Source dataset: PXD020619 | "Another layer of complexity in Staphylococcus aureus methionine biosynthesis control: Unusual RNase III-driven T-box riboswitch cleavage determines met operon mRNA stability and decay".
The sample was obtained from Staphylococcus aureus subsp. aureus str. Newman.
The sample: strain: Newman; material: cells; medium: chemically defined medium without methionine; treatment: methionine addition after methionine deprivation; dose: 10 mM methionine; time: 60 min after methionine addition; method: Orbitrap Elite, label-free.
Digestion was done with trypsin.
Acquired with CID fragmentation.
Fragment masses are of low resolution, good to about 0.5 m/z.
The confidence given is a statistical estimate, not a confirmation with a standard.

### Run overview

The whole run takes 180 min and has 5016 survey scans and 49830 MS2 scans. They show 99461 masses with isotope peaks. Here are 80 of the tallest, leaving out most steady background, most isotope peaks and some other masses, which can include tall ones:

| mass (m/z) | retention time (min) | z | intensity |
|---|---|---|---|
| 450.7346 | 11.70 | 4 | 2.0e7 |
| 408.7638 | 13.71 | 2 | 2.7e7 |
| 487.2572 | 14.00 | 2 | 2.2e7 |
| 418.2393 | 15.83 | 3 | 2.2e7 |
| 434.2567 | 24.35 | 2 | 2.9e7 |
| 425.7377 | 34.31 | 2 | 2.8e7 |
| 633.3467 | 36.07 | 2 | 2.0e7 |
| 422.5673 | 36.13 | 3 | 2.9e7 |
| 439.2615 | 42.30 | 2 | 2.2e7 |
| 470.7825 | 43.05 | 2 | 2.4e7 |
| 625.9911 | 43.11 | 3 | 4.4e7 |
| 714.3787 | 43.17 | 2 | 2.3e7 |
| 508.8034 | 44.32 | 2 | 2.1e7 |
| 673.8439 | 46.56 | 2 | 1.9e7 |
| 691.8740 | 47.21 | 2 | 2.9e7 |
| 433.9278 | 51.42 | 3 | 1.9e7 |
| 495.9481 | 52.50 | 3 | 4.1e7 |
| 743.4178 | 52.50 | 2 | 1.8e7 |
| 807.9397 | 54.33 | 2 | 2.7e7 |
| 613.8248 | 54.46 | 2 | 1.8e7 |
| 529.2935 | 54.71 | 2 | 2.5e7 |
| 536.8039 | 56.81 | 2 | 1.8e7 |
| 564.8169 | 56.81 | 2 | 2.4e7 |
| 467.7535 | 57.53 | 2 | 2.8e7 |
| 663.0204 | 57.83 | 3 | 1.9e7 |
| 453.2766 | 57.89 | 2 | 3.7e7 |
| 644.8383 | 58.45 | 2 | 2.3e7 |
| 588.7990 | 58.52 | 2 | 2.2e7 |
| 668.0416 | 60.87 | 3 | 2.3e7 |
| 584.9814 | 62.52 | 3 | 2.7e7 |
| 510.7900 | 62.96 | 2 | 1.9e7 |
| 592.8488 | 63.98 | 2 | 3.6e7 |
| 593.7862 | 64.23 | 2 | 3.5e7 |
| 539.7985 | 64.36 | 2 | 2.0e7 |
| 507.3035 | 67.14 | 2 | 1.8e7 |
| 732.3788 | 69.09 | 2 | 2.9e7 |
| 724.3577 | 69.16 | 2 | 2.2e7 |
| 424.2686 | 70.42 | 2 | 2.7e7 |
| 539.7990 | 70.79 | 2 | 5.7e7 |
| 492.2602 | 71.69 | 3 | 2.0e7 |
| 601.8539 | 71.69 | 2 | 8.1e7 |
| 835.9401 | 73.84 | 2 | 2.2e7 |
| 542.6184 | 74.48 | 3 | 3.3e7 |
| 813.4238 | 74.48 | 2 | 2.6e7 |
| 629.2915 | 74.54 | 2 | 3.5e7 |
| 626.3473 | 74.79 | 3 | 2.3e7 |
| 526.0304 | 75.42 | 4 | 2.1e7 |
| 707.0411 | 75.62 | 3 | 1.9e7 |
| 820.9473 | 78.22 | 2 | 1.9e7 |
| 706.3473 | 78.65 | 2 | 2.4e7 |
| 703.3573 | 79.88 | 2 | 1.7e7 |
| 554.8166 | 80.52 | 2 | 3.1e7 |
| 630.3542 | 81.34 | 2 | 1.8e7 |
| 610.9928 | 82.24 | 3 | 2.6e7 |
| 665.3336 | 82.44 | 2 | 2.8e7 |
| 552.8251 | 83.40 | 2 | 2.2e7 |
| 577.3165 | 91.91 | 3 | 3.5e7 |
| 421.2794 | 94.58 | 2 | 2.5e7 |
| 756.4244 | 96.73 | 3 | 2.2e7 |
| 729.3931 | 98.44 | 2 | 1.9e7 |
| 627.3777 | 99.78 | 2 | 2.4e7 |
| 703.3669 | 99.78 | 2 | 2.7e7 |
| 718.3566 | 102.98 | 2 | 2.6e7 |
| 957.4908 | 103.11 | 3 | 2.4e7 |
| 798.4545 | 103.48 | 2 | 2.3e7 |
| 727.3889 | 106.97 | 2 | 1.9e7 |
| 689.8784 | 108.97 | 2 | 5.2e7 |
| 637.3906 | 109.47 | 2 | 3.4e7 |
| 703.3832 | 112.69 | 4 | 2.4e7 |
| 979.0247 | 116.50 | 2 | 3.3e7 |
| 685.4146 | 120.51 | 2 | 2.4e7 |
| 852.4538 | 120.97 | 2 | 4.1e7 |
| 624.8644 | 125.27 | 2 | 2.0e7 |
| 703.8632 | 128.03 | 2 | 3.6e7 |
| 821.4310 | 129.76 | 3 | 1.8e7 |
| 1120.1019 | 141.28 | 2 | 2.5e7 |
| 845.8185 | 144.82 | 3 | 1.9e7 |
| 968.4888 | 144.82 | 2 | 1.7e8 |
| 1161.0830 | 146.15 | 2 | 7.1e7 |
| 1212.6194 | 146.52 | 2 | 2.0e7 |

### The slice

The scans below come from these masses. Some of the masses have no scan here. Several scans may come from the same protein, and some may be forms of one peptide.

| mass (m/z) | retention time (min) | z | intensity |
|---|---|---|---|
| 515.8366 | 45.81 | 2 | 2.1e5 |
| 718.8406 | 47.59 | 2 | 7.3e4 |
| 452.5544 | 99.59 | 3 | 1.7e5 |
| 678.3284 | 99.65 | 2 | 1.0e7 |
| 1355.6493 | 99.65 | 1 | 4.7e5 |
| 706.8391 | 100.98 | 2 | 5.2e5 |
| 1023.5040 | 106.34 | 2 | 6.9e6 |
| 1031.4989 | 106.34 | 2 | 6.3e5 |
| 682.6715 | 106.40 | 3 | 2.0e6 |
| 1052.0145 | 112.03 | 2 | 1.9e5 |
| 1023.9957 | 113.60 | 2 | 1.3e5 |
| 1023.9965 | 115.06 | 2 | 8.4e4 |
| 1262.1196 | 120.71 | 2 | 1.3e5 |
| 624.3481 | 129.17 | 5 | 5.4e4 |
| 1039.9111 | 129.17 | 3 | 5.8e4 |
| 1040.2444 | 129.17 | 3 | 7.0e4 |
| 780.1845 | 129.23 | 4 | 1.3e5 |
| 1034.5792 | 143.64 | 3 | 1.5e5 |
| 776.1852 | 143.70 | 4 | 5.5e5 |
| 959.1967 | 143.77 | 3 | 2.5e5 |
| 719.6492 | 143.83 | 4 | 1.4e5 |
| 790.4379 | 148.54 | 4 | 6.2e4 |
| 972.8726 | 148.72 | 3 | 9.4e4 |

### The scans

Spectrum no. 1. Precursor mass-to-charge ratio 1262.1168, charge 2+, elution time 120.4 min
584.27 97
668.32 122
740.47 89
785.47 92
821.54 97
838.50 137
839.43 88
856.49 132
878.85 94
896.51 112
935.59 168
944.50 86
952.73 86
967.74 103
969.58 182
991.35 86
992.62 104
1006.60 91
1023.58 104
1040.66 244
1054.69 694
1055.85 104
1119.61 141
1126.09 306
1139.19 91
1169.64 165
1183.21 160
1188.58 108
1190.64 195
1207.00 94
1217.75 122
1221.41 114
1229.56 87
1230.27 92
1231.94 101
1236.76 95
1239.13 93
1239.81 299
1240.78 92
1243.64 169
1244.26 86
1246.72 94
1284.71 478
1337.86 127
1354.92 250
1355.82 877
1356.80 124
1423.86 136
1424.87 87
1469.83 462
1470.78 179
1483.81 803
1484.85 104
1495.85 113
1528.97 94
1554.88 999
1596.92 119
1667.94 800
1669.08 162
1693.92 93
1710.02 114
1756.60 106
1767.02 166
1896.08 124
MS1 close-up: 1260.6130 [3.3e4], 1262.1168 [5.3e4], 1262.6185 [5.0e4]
Fragment assignments: {"y8+": 896.51, "y9+ +A": 967.74, "y10+ +S": 1054.69, "y11+ +D": 1169.64, "y12+ +D": 1284.71, "y13+ +A": 1355.82, "y14+ +K": 1483.81, "y15+ +A": 1554.88, "y16+ +I": 1667.94, "y17+ +V": 1767.02, "y18+ +E": 1896.08, "y21++ +PEE": 1126.09, "y22++ +N": 1183.21, "b8+": 856.49, "b9+ +I": 969.58, "b10+ +A": 1040.66, "b12+ +KA": 1239.81, "b14+ +DD": 1469.83, "b7-NH3+": 740.47, "b8-H2O+": 838.50, "b10-NH3+": 1023.58, "b18++ or b9-NH3+": 952.73, "y10+ M+1": 1055.85, "b12+ M+1": 1240.78, "y13+ M+1": 1356.80, "b14+ M+1": 1470.78, "y14+ M+1": 1484.85, "y16+ M+1": 1669.08}
Assignment: ASNPEEEVIAKADDSAEFAALAFK
Estimated probability: 99%
Alternative assignments: none close
Protein: Elongation factor G (fusA, P68790)

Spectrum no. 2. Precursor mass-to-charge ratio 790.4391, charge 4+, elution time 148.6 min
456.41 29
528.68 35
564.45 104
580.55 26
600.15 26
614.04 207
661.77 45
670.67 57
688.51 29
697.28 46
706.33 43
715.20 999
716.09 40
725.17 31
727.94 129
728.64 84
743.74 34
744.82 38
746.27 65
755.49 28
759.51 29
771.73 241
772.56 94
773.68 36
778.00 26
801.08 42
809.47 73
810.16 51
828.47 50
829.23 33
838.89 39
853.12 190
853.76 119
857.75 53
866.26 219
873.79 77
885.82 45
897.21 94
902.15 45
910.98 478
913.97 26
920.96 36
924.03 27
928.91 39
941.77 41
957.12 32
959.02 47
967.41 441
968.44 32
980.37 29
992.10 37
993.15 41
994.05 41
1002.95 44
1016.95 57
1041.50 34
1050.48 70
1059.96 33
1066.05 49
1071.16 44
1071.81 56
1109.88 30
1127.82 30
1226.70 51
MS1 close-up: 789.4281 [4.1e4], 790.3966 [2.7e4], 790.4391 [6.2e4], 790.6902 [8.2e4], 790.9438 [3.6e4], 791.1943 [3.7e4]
Fragment assignments: {"y13++": 715.20, "y14++ +L": 771.73, "y15++ +Y": 853.12, "y16++ +D": 910.98, "y17++ +I": 967.41, "b6+": 697.28, "b7+ +M": 828.47, "b10++ +LDA": 564.45, "b11++ +V": 614.04, "b13++ +ID": 727.94, "b15++ +YL": 866.26}
Assignment: (cam)-NKGVQLMLDAVIDYLPSPLDVKPIIGHR
Estimated probability: 30%
Alternative assignments: NK(cam)GVQLMLDAVIDYLPSPLDVKPIIGHR - 5%
The site of the modification is ambiguous.
Protein: Elongation factor G (fusA, P68790), if the peptide is right

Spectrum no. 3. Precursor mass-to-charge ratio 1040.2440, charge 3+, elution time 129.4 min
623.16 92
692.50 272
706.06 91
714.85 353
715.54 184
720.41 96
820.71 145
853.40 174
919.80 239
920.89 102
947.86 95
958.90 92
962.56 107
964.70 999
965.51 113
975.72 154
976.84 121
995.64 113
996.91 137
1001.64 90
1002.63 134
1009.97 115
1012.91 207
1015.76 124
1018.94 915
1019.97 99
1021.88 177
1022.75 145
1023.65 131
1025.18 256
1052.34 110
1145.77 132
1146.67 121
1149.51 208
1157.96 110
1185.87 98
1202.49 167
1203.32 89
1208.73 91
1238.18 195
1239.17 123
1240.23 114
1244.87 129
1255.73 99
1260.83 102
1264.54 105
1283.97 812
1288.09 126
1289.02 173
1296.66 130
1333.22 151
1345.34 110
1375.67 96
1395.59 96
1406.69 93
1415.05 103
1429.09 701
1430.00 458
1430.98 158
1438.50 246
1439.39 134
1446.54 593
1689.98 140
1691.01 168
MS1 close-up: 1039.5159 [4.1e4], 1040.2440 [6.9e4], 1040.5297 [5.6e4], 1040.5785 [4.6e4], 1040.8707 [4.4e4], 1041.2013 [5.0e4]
Fragment assignments: {"y6+": 692.50, "y7+ +K": 820.71, "y8+ +V": 919.80, "y11+ +PLD": 1244.87, "y11++": 623.16, "y13+ +PS": 1429.09, "y15++ +YL": 853.40, "y19++": 1052.34, "y23++": 1296.66, "y26++ +GVQ": 1438.50, "b9+": 1015.76, "b11+ +AV": 1185.87, "b15+": 1689.98, "b25++": 1375.67, "y8+ M+1": 920.89, "y13+ M+1": 1430.00, "b15+ M+1": 1691.01}
Assignment: NKGVQLM(ox)LDAVIDYLPSPLDVKPIIGHR as its M+1 isotope
Estimated probability: 90%
Alternative assignments: none close
Protein: Elongation factor G (fusA, P68790)

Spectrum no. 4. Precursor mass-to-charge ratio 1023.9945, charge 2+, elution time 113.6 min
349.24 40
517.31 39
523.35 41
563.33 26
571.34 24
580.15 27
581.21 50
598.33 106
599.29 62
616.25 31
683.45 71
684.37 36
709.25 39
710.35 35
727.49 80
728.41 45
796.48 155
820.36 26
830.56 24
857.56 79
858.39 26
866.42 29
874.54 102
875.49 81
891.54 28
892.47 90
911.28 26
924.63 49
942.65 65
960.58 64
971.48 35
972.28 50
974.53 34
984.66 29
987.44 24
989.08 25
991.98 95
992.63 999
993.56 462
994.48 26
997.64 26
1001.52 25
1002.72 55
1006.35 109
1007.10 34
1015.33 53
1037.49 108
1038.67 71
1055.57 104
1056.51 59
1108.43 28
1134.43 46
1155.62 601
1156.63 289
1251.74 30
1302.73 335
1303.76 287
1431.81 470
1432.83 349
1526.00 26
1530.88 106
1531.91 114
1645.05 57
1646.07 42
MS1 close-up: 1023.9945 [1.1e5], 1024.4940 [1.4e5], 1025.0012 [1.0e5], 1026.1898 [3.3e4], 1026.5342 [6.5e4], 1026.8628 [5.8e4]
Fragment assignments: {"y5+": 523.35, "y6+ +C(cam)": 683.45, "y7+ +L": 796.48, "y9+ +PV": 992.63, "y10+ +Y": 1155.62, "y11+ +F": 1302.73, "y12+ +E": 1431.81, "y13+ +V": 1530.88, "y16++ +TTN(deam)": 924.63, "b5+": 517.31, "b6+ +V": 616.25, "b8+ +EF": 892.47, "b9+ +Y": 1055.57, "b11+ +PV": 1251.74, "y9-H2O+": 974.53, "b6-H2O+": 598.33, "b7-H2O+": 727.49, "b9-H2O+": 1037.49, "y6+ M+1": 684.37, "y9+ M+1": 993.56, "b9+ M+1": 1056.51, "y10+ M+1": 1156.63, "y11+ M+1": 1303.76, "y12+ M+1": 1432.83, "y13+ M+1": 1531.91}
Assignment: QATTN(deam)VEFYPVLC(cam)GTAFK
Estimated probability: 75%
Alternative assignments: Q(deam)ATTNVEFYPVLC(cam)GTAFK - 20%
The site of the modification is ambiguous.
Protein: Elongation factor G (fusA, P68790)

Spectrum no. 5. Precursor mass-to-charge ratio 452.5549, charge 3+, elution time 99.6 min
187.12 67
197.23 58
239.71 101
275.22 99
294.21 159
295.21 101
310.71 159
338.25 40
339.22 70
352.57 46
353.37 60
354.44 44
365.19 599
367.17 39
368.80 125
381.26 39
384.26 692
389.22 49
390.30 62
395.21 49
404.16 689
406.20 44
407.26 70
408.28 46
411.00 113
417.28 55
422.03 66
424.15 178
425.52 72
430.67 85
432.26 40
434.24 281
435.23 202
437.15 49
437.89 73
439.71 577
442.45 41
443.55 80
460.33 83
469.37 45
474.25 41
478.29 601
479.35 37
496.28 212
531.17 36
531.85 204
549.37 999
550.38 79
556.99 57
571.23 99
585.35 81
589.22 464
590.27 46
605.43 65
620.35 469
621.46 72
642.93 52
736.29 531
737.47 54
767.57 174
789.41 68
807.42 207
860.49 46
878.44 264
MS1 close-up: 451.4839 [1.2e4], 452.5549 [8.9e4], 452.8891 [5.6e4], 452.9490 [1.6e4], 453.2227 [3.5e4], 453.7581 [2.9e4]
Fragment assignments: {"y2+ +FK": 294.21, "y3+ +A": 365.19, "y4+ +L": 478.29, "y4++": 239.71, "y5+ +A": 549.37, "y5++": 275.22, "y6+ +A": 620.35, "y6++": 310.71, "y7+ +F": 767.57, "y7++": 384.26, "y11++": 585.35, "y12++ +D": 642.93, "b2+ +AD": 187.12, "b4+ +DS": 389.22, "b6+ +AE": 589.22, "b7+ +F": 736.29, "b7++": 368.80, "b8+ +A": 807.42, "b8++": 404.16, "b9+ +A": 878.44, "b9++": 439.71, "b10++ +L": 496.28, "b11++ +A": 531.85, "b12++ +F": 605.43, "b6-H2O+": 571.23, "b9-H2O++": 430.67, "y4-H2O+ or b5+": 460.33, "y4+ M+1": 479.35, "y5+ M+1": 550.38, "b6+ M+1": 590.27, "y6+ M+1": 621.46, "b7+ M+1": 737.47}
Assignment: ADDSAEFAALAFK
Estimated probability: 99%
Alternative assignments: none close
Protein: Elongation factor G (fusA, P68790)

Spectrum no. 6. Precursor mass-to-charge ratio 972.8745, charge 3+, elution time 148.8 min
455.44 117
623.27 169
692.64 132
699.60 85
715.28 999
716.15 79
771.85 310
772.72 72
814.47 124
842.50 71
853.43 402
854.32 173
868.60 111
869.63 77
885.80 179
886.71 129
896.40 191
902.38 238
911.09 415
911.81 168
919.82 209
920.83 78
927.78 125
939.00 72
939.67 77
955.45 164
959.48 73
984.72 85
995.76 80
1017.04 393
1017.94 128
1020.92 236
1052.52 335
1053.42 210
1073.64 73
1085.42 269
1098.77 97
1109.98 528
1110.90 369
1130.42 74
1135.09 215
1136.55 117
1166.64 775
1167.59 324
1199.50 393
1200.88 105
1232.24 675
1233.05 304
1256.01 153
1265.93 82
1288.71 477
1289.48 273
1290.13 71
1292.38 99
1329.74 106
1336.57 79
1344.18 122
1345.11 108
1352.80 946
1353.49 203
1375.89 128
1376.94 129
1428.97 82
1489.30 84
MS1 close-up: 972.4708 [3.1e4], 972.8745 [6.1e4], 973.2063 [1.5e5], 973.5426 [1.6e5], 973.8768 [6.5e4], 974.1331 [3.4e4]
Fragment assignments: {"y6+": 692.64, "y8+ +VK": 919.82, "y13+": 1428.97, "y13++": 715.28, "y14++ +L": 771.85, "y15++ +Y": 853.43, "y18++ +VID": 1017.04, "y19++ +A": 1052.52, "y20++ +D": 1109.98, "y21++ +L": 1166.64, "y23++ +LM": 1288.71, "b4+": 455.44, "b7+ +MLD": 814.47, "b16++": 885.80, "b23-H2O++": 1265.93, "y8+ M+1": 920.83}
Assignment: (cam)-GVQLMLDAVIDYLPSPLDVKPIIGHR
Estimated probability: 60%
Alternative assignments: none close
Protein: Elongation factor G (fusA, P68790), if the peptide is right

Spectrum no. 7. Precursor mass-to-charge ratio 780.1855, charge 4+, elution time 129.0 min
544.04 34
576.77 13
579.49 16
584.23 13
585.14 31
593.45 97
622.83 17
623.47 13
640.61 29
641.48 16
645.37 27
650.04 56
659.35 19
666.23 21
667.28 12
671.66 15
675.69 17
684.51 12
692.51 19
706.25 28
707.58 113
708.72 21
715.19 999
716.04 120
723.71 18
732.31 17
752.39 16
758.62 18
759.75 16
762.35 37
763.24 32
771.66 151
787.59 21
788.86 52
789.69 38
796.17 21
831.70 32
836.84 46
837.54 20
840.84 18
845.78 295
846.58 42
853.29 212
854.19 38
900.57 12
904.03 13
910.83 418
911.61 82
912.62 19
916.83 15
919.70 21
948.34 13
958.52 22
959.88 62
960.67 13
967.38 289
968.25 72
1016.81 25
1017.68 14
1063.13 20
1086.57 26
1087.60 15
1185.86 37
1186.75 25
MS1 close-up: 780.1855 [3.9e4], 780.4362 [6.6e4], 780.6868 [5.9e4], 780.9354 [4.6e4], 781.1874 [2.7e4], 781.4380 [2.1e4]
Fragment assignments: {"y8+": 919.70, "y13++": 715.19, "y14++ +L": 771.66, "y15++ +Y": 853.29, "y16++ +D": 910.83, "y17++ +I": 967.38, "b7+": 787.59, "b10+ +LDA": 1086.57, "b11++ +V": 593.45, "b12++ +I": 650.04, "b13++ +D": 707.58, "b14++ +Y": 788.86, "b15++ +L": 845.78, "b10+ M+1": 1087.60}
Assignment: NKGVQLM(ox)LDAVIDYLPSPLDVKPIIGHR
Estimated probability: 99%
Alternative assignments: none close
Protein: Elongation factor G (fusA, P68790)

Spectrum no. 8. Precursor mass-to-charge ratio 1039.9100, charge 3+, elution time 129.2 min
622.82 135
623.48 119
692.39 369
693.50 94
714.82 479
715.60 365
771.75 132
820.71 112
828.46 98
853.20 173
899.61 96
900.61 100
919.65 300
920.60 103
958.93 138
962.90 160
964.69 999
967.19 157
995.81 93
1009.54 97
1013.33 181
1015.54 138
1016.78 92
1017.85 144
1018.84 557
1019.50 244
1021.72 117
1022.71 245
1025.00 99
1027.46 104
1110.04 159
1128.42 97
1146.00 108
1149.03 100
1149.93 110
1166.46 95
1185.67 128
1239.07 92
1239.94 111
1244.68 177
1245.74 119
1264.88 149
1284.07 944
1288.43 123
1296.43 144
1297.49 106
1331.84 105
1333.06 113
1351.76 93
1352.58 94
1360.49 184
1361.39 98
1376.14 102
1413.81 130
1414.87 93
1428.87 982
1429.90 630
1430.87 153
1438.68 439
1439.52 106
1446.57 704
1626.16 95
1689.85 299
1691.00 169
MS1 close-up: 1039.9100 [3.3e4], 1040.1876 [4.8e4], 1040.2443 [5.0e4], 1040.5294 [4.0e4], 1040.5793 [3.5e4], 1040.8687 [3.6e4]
Same neutral mass as scan 7, in a different charge state and at about the same time. Recurring here: scan 7's y8+, y13++, y15++ and y17++.
Fragment assignments: {"y6+": 692.39, "y8+ +VK": 919.65, "y11+ +PLD": 1244.68, "y11++": 622.82, "y12+ +S": 1331.84, "y13+ +P": 1428.87, "y13++": 714.82, "y15++ +YL": 853.20, "y17++ +ID": 967.19, "y21++": 1166.46, "y22++ +M(ox)": 1239.94, "y23++ +L": 1296.43, "y24++ +Q": 1360.49, "y26++ +GV": 1438.68, "b8+": 900.61, "b9+ +D": 1015.54, "b11+ +AV": 1185.67, "b13+ +ID": 1413.81, "b15+ +YL": 1689.85, "b21++": 1149.93, "y14++ or y21-H2O+++": 771.75, "y6+ M+1": 693.50, "y8+ M+1": 920.60, "y11+ M+1": 1245.74, "b13+ M+1": 1414.87, "y13+ M+1": 1429.90, "b15+ M+1": 1691.00}
Assignment: NKGVQLM(ox)LDAVIDYLPSPLDVKPIIGHR
Estimated probability: 99%
Alternative assignments: none close
Protein: Elongation factor G (fusA, P68790)

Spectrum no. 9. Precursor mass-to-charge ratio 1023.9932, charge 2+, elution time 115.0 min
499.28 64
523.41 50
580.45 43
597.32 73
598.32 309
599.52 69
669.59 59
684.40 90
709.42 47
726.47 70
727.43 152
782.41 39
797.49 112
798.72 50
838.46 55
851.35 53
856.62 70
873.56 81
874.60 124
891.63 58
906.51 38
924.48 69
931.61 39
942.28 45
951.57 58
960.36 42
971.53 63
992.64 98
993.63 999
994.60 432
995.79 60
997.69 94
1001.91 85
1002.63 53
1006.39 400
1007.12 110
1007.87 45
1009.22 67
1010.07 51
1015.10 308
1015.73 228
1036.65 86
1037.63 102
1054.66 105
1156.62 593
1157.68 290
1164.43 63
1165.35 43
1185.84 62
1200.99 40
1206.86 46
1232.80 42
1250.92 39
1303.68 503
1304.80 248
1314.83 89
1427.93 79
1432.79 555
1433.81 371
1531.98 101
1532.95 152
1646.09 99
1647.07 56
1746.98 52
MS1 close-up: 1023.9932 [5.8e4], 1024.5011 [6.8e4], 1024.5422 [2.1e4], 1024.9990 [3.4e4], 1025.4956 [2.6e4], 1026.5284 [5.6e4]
Fragment assignments: nothing assigned
Assignment: no peptide assigned

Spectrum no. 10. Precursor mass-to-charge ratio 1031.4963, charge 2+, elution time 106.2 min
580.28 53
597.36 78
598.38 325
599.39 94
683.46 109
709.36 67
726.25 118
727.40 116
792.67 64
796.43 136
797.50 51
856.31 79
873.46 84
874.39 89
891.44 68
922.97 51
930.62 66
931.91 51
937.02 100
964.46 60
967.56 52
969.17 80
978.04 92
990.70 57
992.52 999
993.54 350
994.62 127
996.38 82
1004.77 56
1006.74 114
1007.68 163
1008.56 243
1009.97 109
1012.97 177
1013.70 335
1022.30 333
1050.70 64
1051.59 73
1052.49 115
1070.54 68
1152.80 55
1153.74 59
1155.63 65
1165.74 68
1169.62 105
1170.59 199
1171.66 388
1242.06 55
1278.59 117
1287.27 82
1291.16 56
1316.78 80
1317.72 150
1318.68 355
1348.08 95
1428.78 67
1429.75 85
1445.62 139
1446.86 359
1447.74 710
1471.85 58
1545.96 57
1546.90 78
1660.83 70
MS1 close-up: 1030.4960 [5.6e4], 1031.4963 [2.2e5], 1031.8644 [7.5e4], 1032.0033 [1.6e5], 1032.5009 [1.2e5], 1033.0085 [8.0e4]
Fragment assignments: nothing assigned
Assignment: unassigned

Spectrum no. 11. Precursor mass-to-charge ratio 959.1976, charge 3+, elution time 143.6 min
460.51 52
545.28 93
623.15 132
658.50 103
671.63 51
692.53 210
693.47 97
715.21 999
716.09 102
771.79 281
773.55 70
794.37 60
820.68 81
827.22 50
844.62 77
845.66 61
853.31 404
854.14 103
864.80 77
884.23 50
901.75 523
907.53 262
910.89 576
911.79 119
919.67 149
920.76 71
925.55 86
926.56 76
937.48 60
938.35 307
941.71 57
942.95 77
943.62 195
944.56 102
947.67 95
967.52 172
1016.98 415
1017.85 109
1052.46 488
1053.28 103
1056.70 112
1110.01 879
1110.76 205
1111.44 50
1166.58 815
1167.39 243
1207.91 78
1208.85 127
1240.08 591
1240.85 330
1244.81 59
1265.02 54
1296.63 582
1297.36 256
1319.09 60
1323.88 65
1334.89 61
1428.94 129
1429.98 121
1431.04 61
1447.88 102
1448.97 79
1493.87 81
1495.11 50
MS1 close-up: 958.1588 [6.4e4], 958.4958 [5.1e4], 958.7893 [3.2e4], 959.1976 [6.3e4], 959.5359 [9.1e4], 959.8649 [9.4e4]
Relative to scan 8, the neutral mass is about 242.14 Da lighter. Shared peaks include scan 8's y11++, y13+, y13++, y15++, y17++, y21++, y22++ and y23++. Moved by the same mass: that scan's b8+ to 658.50 (b6+ here), b9+ to 773.55 (b7+ here), b11+ to 943.62 (b9+ here), b15+ to 1447.88 (b13+ here).
Fragment assignments: {"y6+": 692.53, "y7+ +K": 820.68, "y8+ +V": 919.67, "y8++": 460.51, "y11+ +PLD": 1244.81, "y11++": 623.15, "y13+ +PS": 1428.94, "y13++": 715.21, "y14++ +L": 771.79, "y15++ +Y": 853.31, "y16++ +D": 910.89, "y17++ +I": 967.52, "y18++ +V": 1016.98, "y19++ +A": 1052.46, "y20++ +D": 1110.01, "y21++ +L": 1166.58, "y22++ +M(ox)": 1240.08, "y23++ +L": 1296.63, "y24+++ +Q": 907.53, "b5+": 545.28, "b6+ +L": 658.50, "b7+ +D": 773.55, "b9+ +AV": 943.62, "b10+ +I": 1056.70, "b12+ +DY": 1334.89, "b13+ +L": 1447.88, "b9-H2O+": 925.55, "y6+ M+1": 693.47, "y8+ M+1": 920.76, "b9+ M+1": 944.56, "y13+ M+1": 1429.98, "b13+ M+1": 1448.97}
Assignment: GVQLM(ox)LDAVIDYLPSPLDVKPIIGHR
Estimated probability: 99%
Alternative assignments: none close
Protein: Elongation factor G (fusA, P68790)

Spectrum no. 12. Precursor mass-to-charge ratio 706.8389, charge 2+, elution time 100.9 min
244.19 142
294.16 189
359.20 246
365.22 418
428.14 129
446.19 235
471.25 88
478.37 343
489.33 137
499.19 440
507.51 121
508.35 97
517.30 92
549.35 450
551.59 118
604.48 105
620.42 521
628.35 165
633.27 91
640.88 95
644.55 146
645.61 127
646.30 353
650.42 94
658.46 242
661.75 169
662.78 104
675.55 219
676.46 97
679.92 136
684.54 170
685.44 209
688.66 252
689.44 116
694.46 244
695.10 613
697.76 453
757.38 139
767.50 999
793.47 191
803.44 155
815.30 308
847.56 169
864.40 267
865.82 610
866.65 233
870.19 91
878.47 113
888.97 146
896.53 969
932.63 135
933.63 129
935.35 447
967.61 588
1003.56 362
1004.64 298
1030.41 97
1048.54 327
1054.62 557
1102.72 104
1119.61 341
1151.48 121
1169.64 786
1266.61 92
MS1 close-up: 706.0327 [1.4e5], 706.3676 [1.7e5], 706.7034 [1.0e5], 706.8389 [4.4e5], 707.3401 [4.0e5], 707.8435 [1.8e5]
Relative to scan 5, the neutral mass is about 57.02 Da heavier. Shared peaks include that scan's y2+, y3+, y4+, y5+, y6+ and y7+. Shifted by that mass: scan 5's b2+ to 244.19, b4+ to 446.19, b6+ to 646.30, b7+ to 793.47, b8+ to 864.40.
Fragment assignments: {"y2+ +FK": 294.16, "y3+ +A": 365.22, "y4+ +L": 478.37, "y5+ +A": 549.35, "y6+ +A": 620.42, "y7+ +F": 767.50, "y8+ +E": 896.53, "y9+ +A": 967.61, "y10+ +S": 1054.62, "y11+ +D": 1169.64, "b2+ +(cam)-AD": 244.19, "b3+ +D": 359.20, "b4+ +S": 446.19, "b5+ +A": 517.30, "b6+ +E": 646.30, "b7+ +F": 793.47, "b8+ +A": 864.40, "b9+ +A": 935.35, "b10+ +L": 1048.54, "b11+ +A": 1119.61, "b12+ +F": 1266.61, "b4-H2O+": 428.14, "b5-H2O+": 499.19, "b6-H2O+": 628.35, "b10-H2O+": 1030.41, "a5+": 489.33, "parent-H2O++": 697.76}
Assignment: (cam)-ADDSAEFAALAFK
Estimated probability: 65%
Alternative assignments: AD(cam)DSAEFAALAFK - 5%
The site of the modification is ambiguous.
Protein: Elongation factor G (fusA, P68790), if the peptide is right

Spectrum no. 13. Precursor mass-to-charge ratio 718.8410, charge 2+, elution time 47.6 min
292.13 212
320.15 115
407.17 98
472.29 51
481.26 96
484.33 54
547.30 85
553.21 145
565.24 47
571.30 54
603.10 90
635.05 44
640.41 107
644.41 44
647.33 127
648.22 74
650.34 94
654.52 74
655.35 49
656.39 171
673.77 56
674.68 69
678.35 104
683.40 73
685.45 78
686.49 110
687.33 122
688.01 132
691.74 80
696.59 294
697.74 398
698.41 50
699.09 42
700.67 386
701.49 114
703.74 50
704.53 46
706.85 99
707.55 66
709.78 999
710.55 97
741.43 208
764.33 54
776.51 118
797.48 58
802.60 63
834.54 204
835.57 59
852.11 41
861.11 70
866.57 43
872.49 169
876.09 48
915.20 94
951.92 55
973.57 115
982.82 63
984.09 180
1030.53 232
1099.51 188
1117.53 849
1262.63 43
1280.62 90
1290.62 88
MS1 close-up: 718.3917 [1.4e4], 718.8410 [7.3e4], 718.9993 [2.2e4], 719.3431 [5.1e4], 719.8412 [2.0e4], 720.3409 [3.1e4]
Fragment assignments: {"y5+": 553.21, "y6+ +S": 640.41, "y7+ +T": 741.43, "y8+ +M": 872.49, "y9+ +T": 973.57, "y10+ +G": 1030.53, "y11+ +S": 1117.53, "y12+ +Y": 1280.62, "b2+ +(cam)-VY": 320.15, "b3+ +S": 407.17, "b5+ +GT": 565.24, "b7+ +MT": 797.48, "b12+": 1290.62, "y11-H2O+": 1099.51, "b5-H2O+": 547.30, "b6-H2O+": 678.35, "b8-H2O+": 866.57, "a2+": 292.13, "parent-H2O++": 709.78}
Assignment: (cam)-VYSGTMTSGSYVK
Estimated probability: 85%
Alternative assignments: none close
Protein: Elongation factor G (fusA, P68790)

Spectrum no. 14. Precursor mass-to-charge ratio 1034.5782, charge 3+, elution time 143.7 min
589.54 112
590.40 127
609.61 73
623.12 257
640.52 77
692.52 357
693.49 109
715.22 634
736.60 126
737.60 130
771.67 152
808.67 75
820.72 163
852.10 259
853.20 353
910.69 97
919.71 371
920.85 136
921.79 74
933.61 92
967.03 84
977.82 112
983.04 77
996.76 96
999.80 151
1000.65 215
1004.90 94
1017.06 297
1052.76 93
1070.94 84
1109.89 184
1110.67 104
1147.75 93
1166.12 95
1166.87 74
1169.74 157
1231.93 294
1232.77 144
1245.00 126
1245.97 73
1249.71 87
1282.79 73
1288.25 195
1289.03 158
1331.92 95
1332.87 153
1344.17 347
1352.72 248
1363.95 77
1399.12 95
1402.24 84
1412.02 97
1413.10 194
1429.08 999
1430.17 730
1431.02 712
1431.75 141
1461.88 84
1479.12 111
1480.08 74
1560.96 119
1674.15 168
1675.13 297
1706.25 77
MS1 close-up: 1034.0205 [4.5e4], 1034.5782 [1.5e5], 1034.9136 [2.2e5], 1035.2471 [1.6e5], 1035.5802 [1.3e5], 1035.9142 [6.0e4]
Relative to scan 8, the neutral mass is about 16.00 Da lighter. Shared peaks include scan 8's y6+, y8+, y11+, y11++, y12+, y13+, y13++ and y15++. Shifted by that mass, divided by the ion's charge: that scan's b9+ to 999.80, b11+ to 1169.74, b15+ to 1674.15, y22++ to 1231.93, y23++ to 1288.25.
Fragment assignments: {"y6+": 692.52, "y7+ +K": 820.72, "y8+ +V": 919.71, "y10+ +LD": 1147.75, "y11+ +P": 1245.00, "y11++": 623.12, "y12+ +S": 1331.92, "y13+ +P": 1429.08, "y13++": 715.22, "y15++ +YL": 853.20, "y16++ +D": 910.69, "y18++ +VI": 1017.06, "y20++ +DA": 1109.89, "y22++ +ML": 1231.93, "y23++ +L": 1288.25, "y24++ +Q": 1352.72, "y25++ +V": 1402.24, "b6+": 640.52, "b9+ +MLD": 999.80, "b10+ +A": 1070.94, "b11+ +V": 1169.74, "b12+ +I": 1282.79, "b14+ +DY": 1560.96, "b15+ +L": 1674.15, "y13-NH3+": 1412.02, "b7+ or y14++": 771.67, "y6+ M+1": 693.49, "y8+ M+1": 920.85, "y11+ M+1": 1245.97, "y13+ M+1": 1430.17}
Assignment: NKGVQLMLDAVIDYLPSPLDVKPIIGHR
Estimated probability: 99%
Alternative assignments: none close
Protein: Elongation factor G (fusA, P68790)

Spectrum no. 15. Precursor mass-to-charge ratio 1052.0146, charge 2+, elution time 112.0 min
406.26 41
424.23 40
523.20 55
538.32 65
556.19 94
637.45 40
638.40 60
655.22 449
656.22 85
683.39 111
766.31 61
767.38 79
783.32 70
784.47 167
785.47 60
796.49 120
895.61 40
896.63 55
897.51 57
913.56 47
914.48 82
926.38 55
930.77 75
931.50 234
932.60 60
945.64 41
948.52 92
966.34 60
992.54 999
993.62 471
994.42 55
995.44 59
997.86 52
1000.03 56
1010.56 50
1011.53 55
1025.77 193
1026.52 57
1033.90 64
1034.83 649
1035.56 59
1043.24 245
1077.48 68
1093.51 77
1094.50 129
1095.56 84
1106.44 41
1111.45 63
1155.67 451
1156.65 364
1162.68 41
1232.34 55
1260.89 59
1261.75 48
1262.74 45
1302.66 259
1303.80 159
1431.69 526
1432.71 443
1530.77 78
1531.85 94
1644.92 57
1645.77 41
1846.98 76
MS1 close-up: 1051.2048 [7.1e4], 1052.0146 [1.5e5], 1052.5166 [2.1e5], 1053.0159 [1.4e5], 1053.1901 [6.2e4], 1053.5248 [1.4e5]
Fragment assignments: {"y5+": 523.20, "y6+ +C(cam)": 683.39, "y7+ +L": 796.49, "y8+ +V": 895.61, "y9+ +P": 992.54, "y10+ +Y": 1155.67, "y11+ +F": 1302.66, "y12+ +E": 1431.69, "y13+ +V": 1530.77, "y14+ +N": 1644.92, "y16+ +TT": 1846.98, "b8+": 948.52, "b9+ +Y": 1111.45, "b5-NH3+": 556.19, "b6-NH3+": 655.22, "b7-H2O+": 783.32, "b7-NH3+": 784.47, "b8-NH3+": 931.50, "b9-H2O+": 1093.51, "b9-NH3+": 1094.50, "parent-H2O++": 1043.24, "b6-NH3+ M+1": 656.22, "b7-NH3+ M+1": 785.47, "b8-NH3+ M+1": 932.60, "y9+ M+1": 993.62, "b9-NH3+ M+1": 1095.56, "y10+ M+1": 1156.65, "y11+ M+1": 1303.80, "y12+ M+1": 1432.71, "y14+ M+1": 1645.77}
Assignment: (cam)-QATTNVEFYPVLC(cam)GTAFK
Estimated probability: 55%
Alternative assignments: none close
Protein: Elongation factor G (fusA, P68790), if the peptide is right

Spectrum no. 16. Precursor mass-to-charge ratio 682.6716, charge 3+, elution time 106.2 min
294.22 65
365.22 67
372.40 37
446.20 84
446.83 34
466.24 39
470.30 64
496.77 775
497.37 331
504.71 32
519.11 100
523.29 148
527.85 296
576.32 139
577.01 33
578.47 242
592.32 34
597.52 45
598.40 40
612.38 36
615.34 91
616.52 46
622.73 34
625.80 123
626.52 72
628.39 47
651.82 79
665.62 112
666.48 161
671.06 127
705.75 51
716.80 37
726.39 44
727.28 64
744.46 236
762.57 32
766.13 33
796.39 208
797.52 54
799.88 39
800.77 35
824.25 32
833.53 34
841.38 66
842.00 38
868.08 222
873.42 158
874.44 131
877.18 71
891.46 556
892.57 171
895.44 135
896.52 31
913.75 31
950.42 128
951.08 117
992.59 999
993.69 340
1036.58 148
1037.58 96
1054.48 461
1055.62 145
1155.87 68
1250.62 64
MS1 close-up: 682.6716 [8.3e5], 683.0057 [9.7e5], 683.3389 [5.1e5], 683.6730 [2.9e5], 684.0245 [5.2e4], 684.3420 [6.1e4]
Fragment assignments: {"y2+ +FK": 294.22, "y3+ +A": 365.22, "y4+ +T": 466.24, "y5+ +G": 523.29, "y7+ +LC(cam)": 796.39, "y8+ +V": 895.44, "y9+ +P": 992.59, "y9++": 496.77, "y10++ +Y": 578.47, "y11++ +F": 651.82, "y13++ +VE": 766.13, "b6+": 615.34, "b7+ +E": 744.46, "b8+ +F": 891.46, "b8++": 446.20, "b9+ +Y": 1054.48, "b9++": 527.85, "b10++ +P": 576.32, "b11+ +V": 1250.62, "b11++": 625.80, "b13++ +LC(cam)": 762.57, "b15++ +GT": 841.38, "b17++ +AF": 950.42, "b7-H2O+": 726.39, "b7-NH3+": 727.28, "b9-H2O+": 1036.58, "b16-H2O++": 868.08, "y15++ or b8-H2O+": 873.42, "b6+ M+1": 616.52, "y7+ M+1": 797.52, "b8+ M+1": 892.57, "y8+ M+1": 896.52, "y9+ M+1": 993.69, "b9-H2O+ M+1": 1037.58, "b9+ M+1": 1055.62}
Assignment: QATTNVEFYPVLC(cam)GTAFK
Estimated probability: 99%
Alternative assignments: none close
Protein: Elongation factor G (fusA, P68790)

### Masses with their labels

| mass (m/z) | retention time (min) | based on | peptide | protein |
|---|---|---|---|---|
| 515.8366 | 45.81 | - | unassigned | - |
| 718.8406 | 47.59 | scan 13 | (cam)-VYSGTMTSGSYVK | fusA |
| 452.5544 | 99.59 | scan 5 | ADDSAEFAALAFK | fusA |
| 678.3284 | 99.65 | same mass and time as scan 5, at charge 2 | ADDSAEFAALAFK | fusA |
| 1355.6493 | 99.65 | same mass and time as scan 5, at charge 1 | ADDSAEFAALAFK | fusA |
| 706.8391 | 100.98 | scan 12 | (cam)-ADDSAEFAALAFK (uncertain) | fusA, if the peptide is right |
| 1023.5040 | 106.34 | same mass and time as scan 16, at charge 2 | QATTNVEFYPVLC(cam)GTAFK | fusA |
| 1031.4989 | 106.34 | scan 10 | unassigned | - |
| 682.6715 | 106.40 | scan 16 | QATTNVEFYPVLC(cam)GTAFK | fusA |
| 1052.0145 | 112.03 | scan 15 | (cam)-QATTNVEFYPVLC(cam)GTAFK (uncertain) | fusA, if the peptide is right |
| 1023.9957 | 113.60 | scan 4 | QATTN(deam)VEFYPVLC(cam)GTAFK (site uncertain) | fusA |
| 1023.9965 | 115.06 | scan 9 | unassigned | - |
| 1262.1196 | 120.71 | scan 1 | ASNPEEEVIAKADDSAEFAALAFK | fusA |
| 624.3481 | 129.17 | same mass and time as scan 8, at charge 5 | NKGVQLM(ox)LDAVIDYLPSPLDVKPIIGHR | fusA |
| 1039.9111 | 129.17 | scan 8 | NKGVQLM(ox)LDAVIDYLPSPLDVKPIIGHR | fusA |
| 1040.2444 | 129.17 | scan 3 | NKGVQLM(ox)LDAVIDYLPSPLDVKPIIGHR as its M+1 isotope | fusA |
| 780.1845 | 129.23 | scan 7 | NKGVQLM(ox)LDAVIDYLPSPLDVKPIIGHR | fusA |
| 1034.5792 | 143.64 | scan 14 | NKGVQLMLDAVIDYLPSPLDVKPIIGHR | fusA |
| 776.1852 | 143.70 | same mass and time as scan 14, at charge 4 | NKGVQLMLDAVIDYLPSPLDVKPIIGHR | fusA |
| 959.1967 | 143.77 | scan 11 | GVQLM(ox)LDAVIDYLPSPLDVKPIIGHR | fusA |
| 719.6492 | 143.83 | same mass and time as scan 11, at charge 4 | GVQLM(ox)LDAVIDYLPSPLDVKPIIGHR | fusA |
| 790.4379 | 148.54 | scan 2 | (cam)-NKGVQLMLDAVIDYLPSPLDVKPIIGHR (only a guess) | fusA, if the peptide is right |
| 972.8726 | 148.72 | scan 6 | (cam)-GVQLMLDAVIDYLPSPLDVKPIIGHR (uncertain) | fusA, if the peptide is right |

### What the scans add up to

- Scans 1, 3, 4, 5, 7, 8, 11, 13, 14 and 16: 6 peptides of Elongation factor G (fusA, P68790). These scans cover residues 246-315 and 330-342 of its 693 residues. Scans 2, 6, 12 and 15 may belong here too.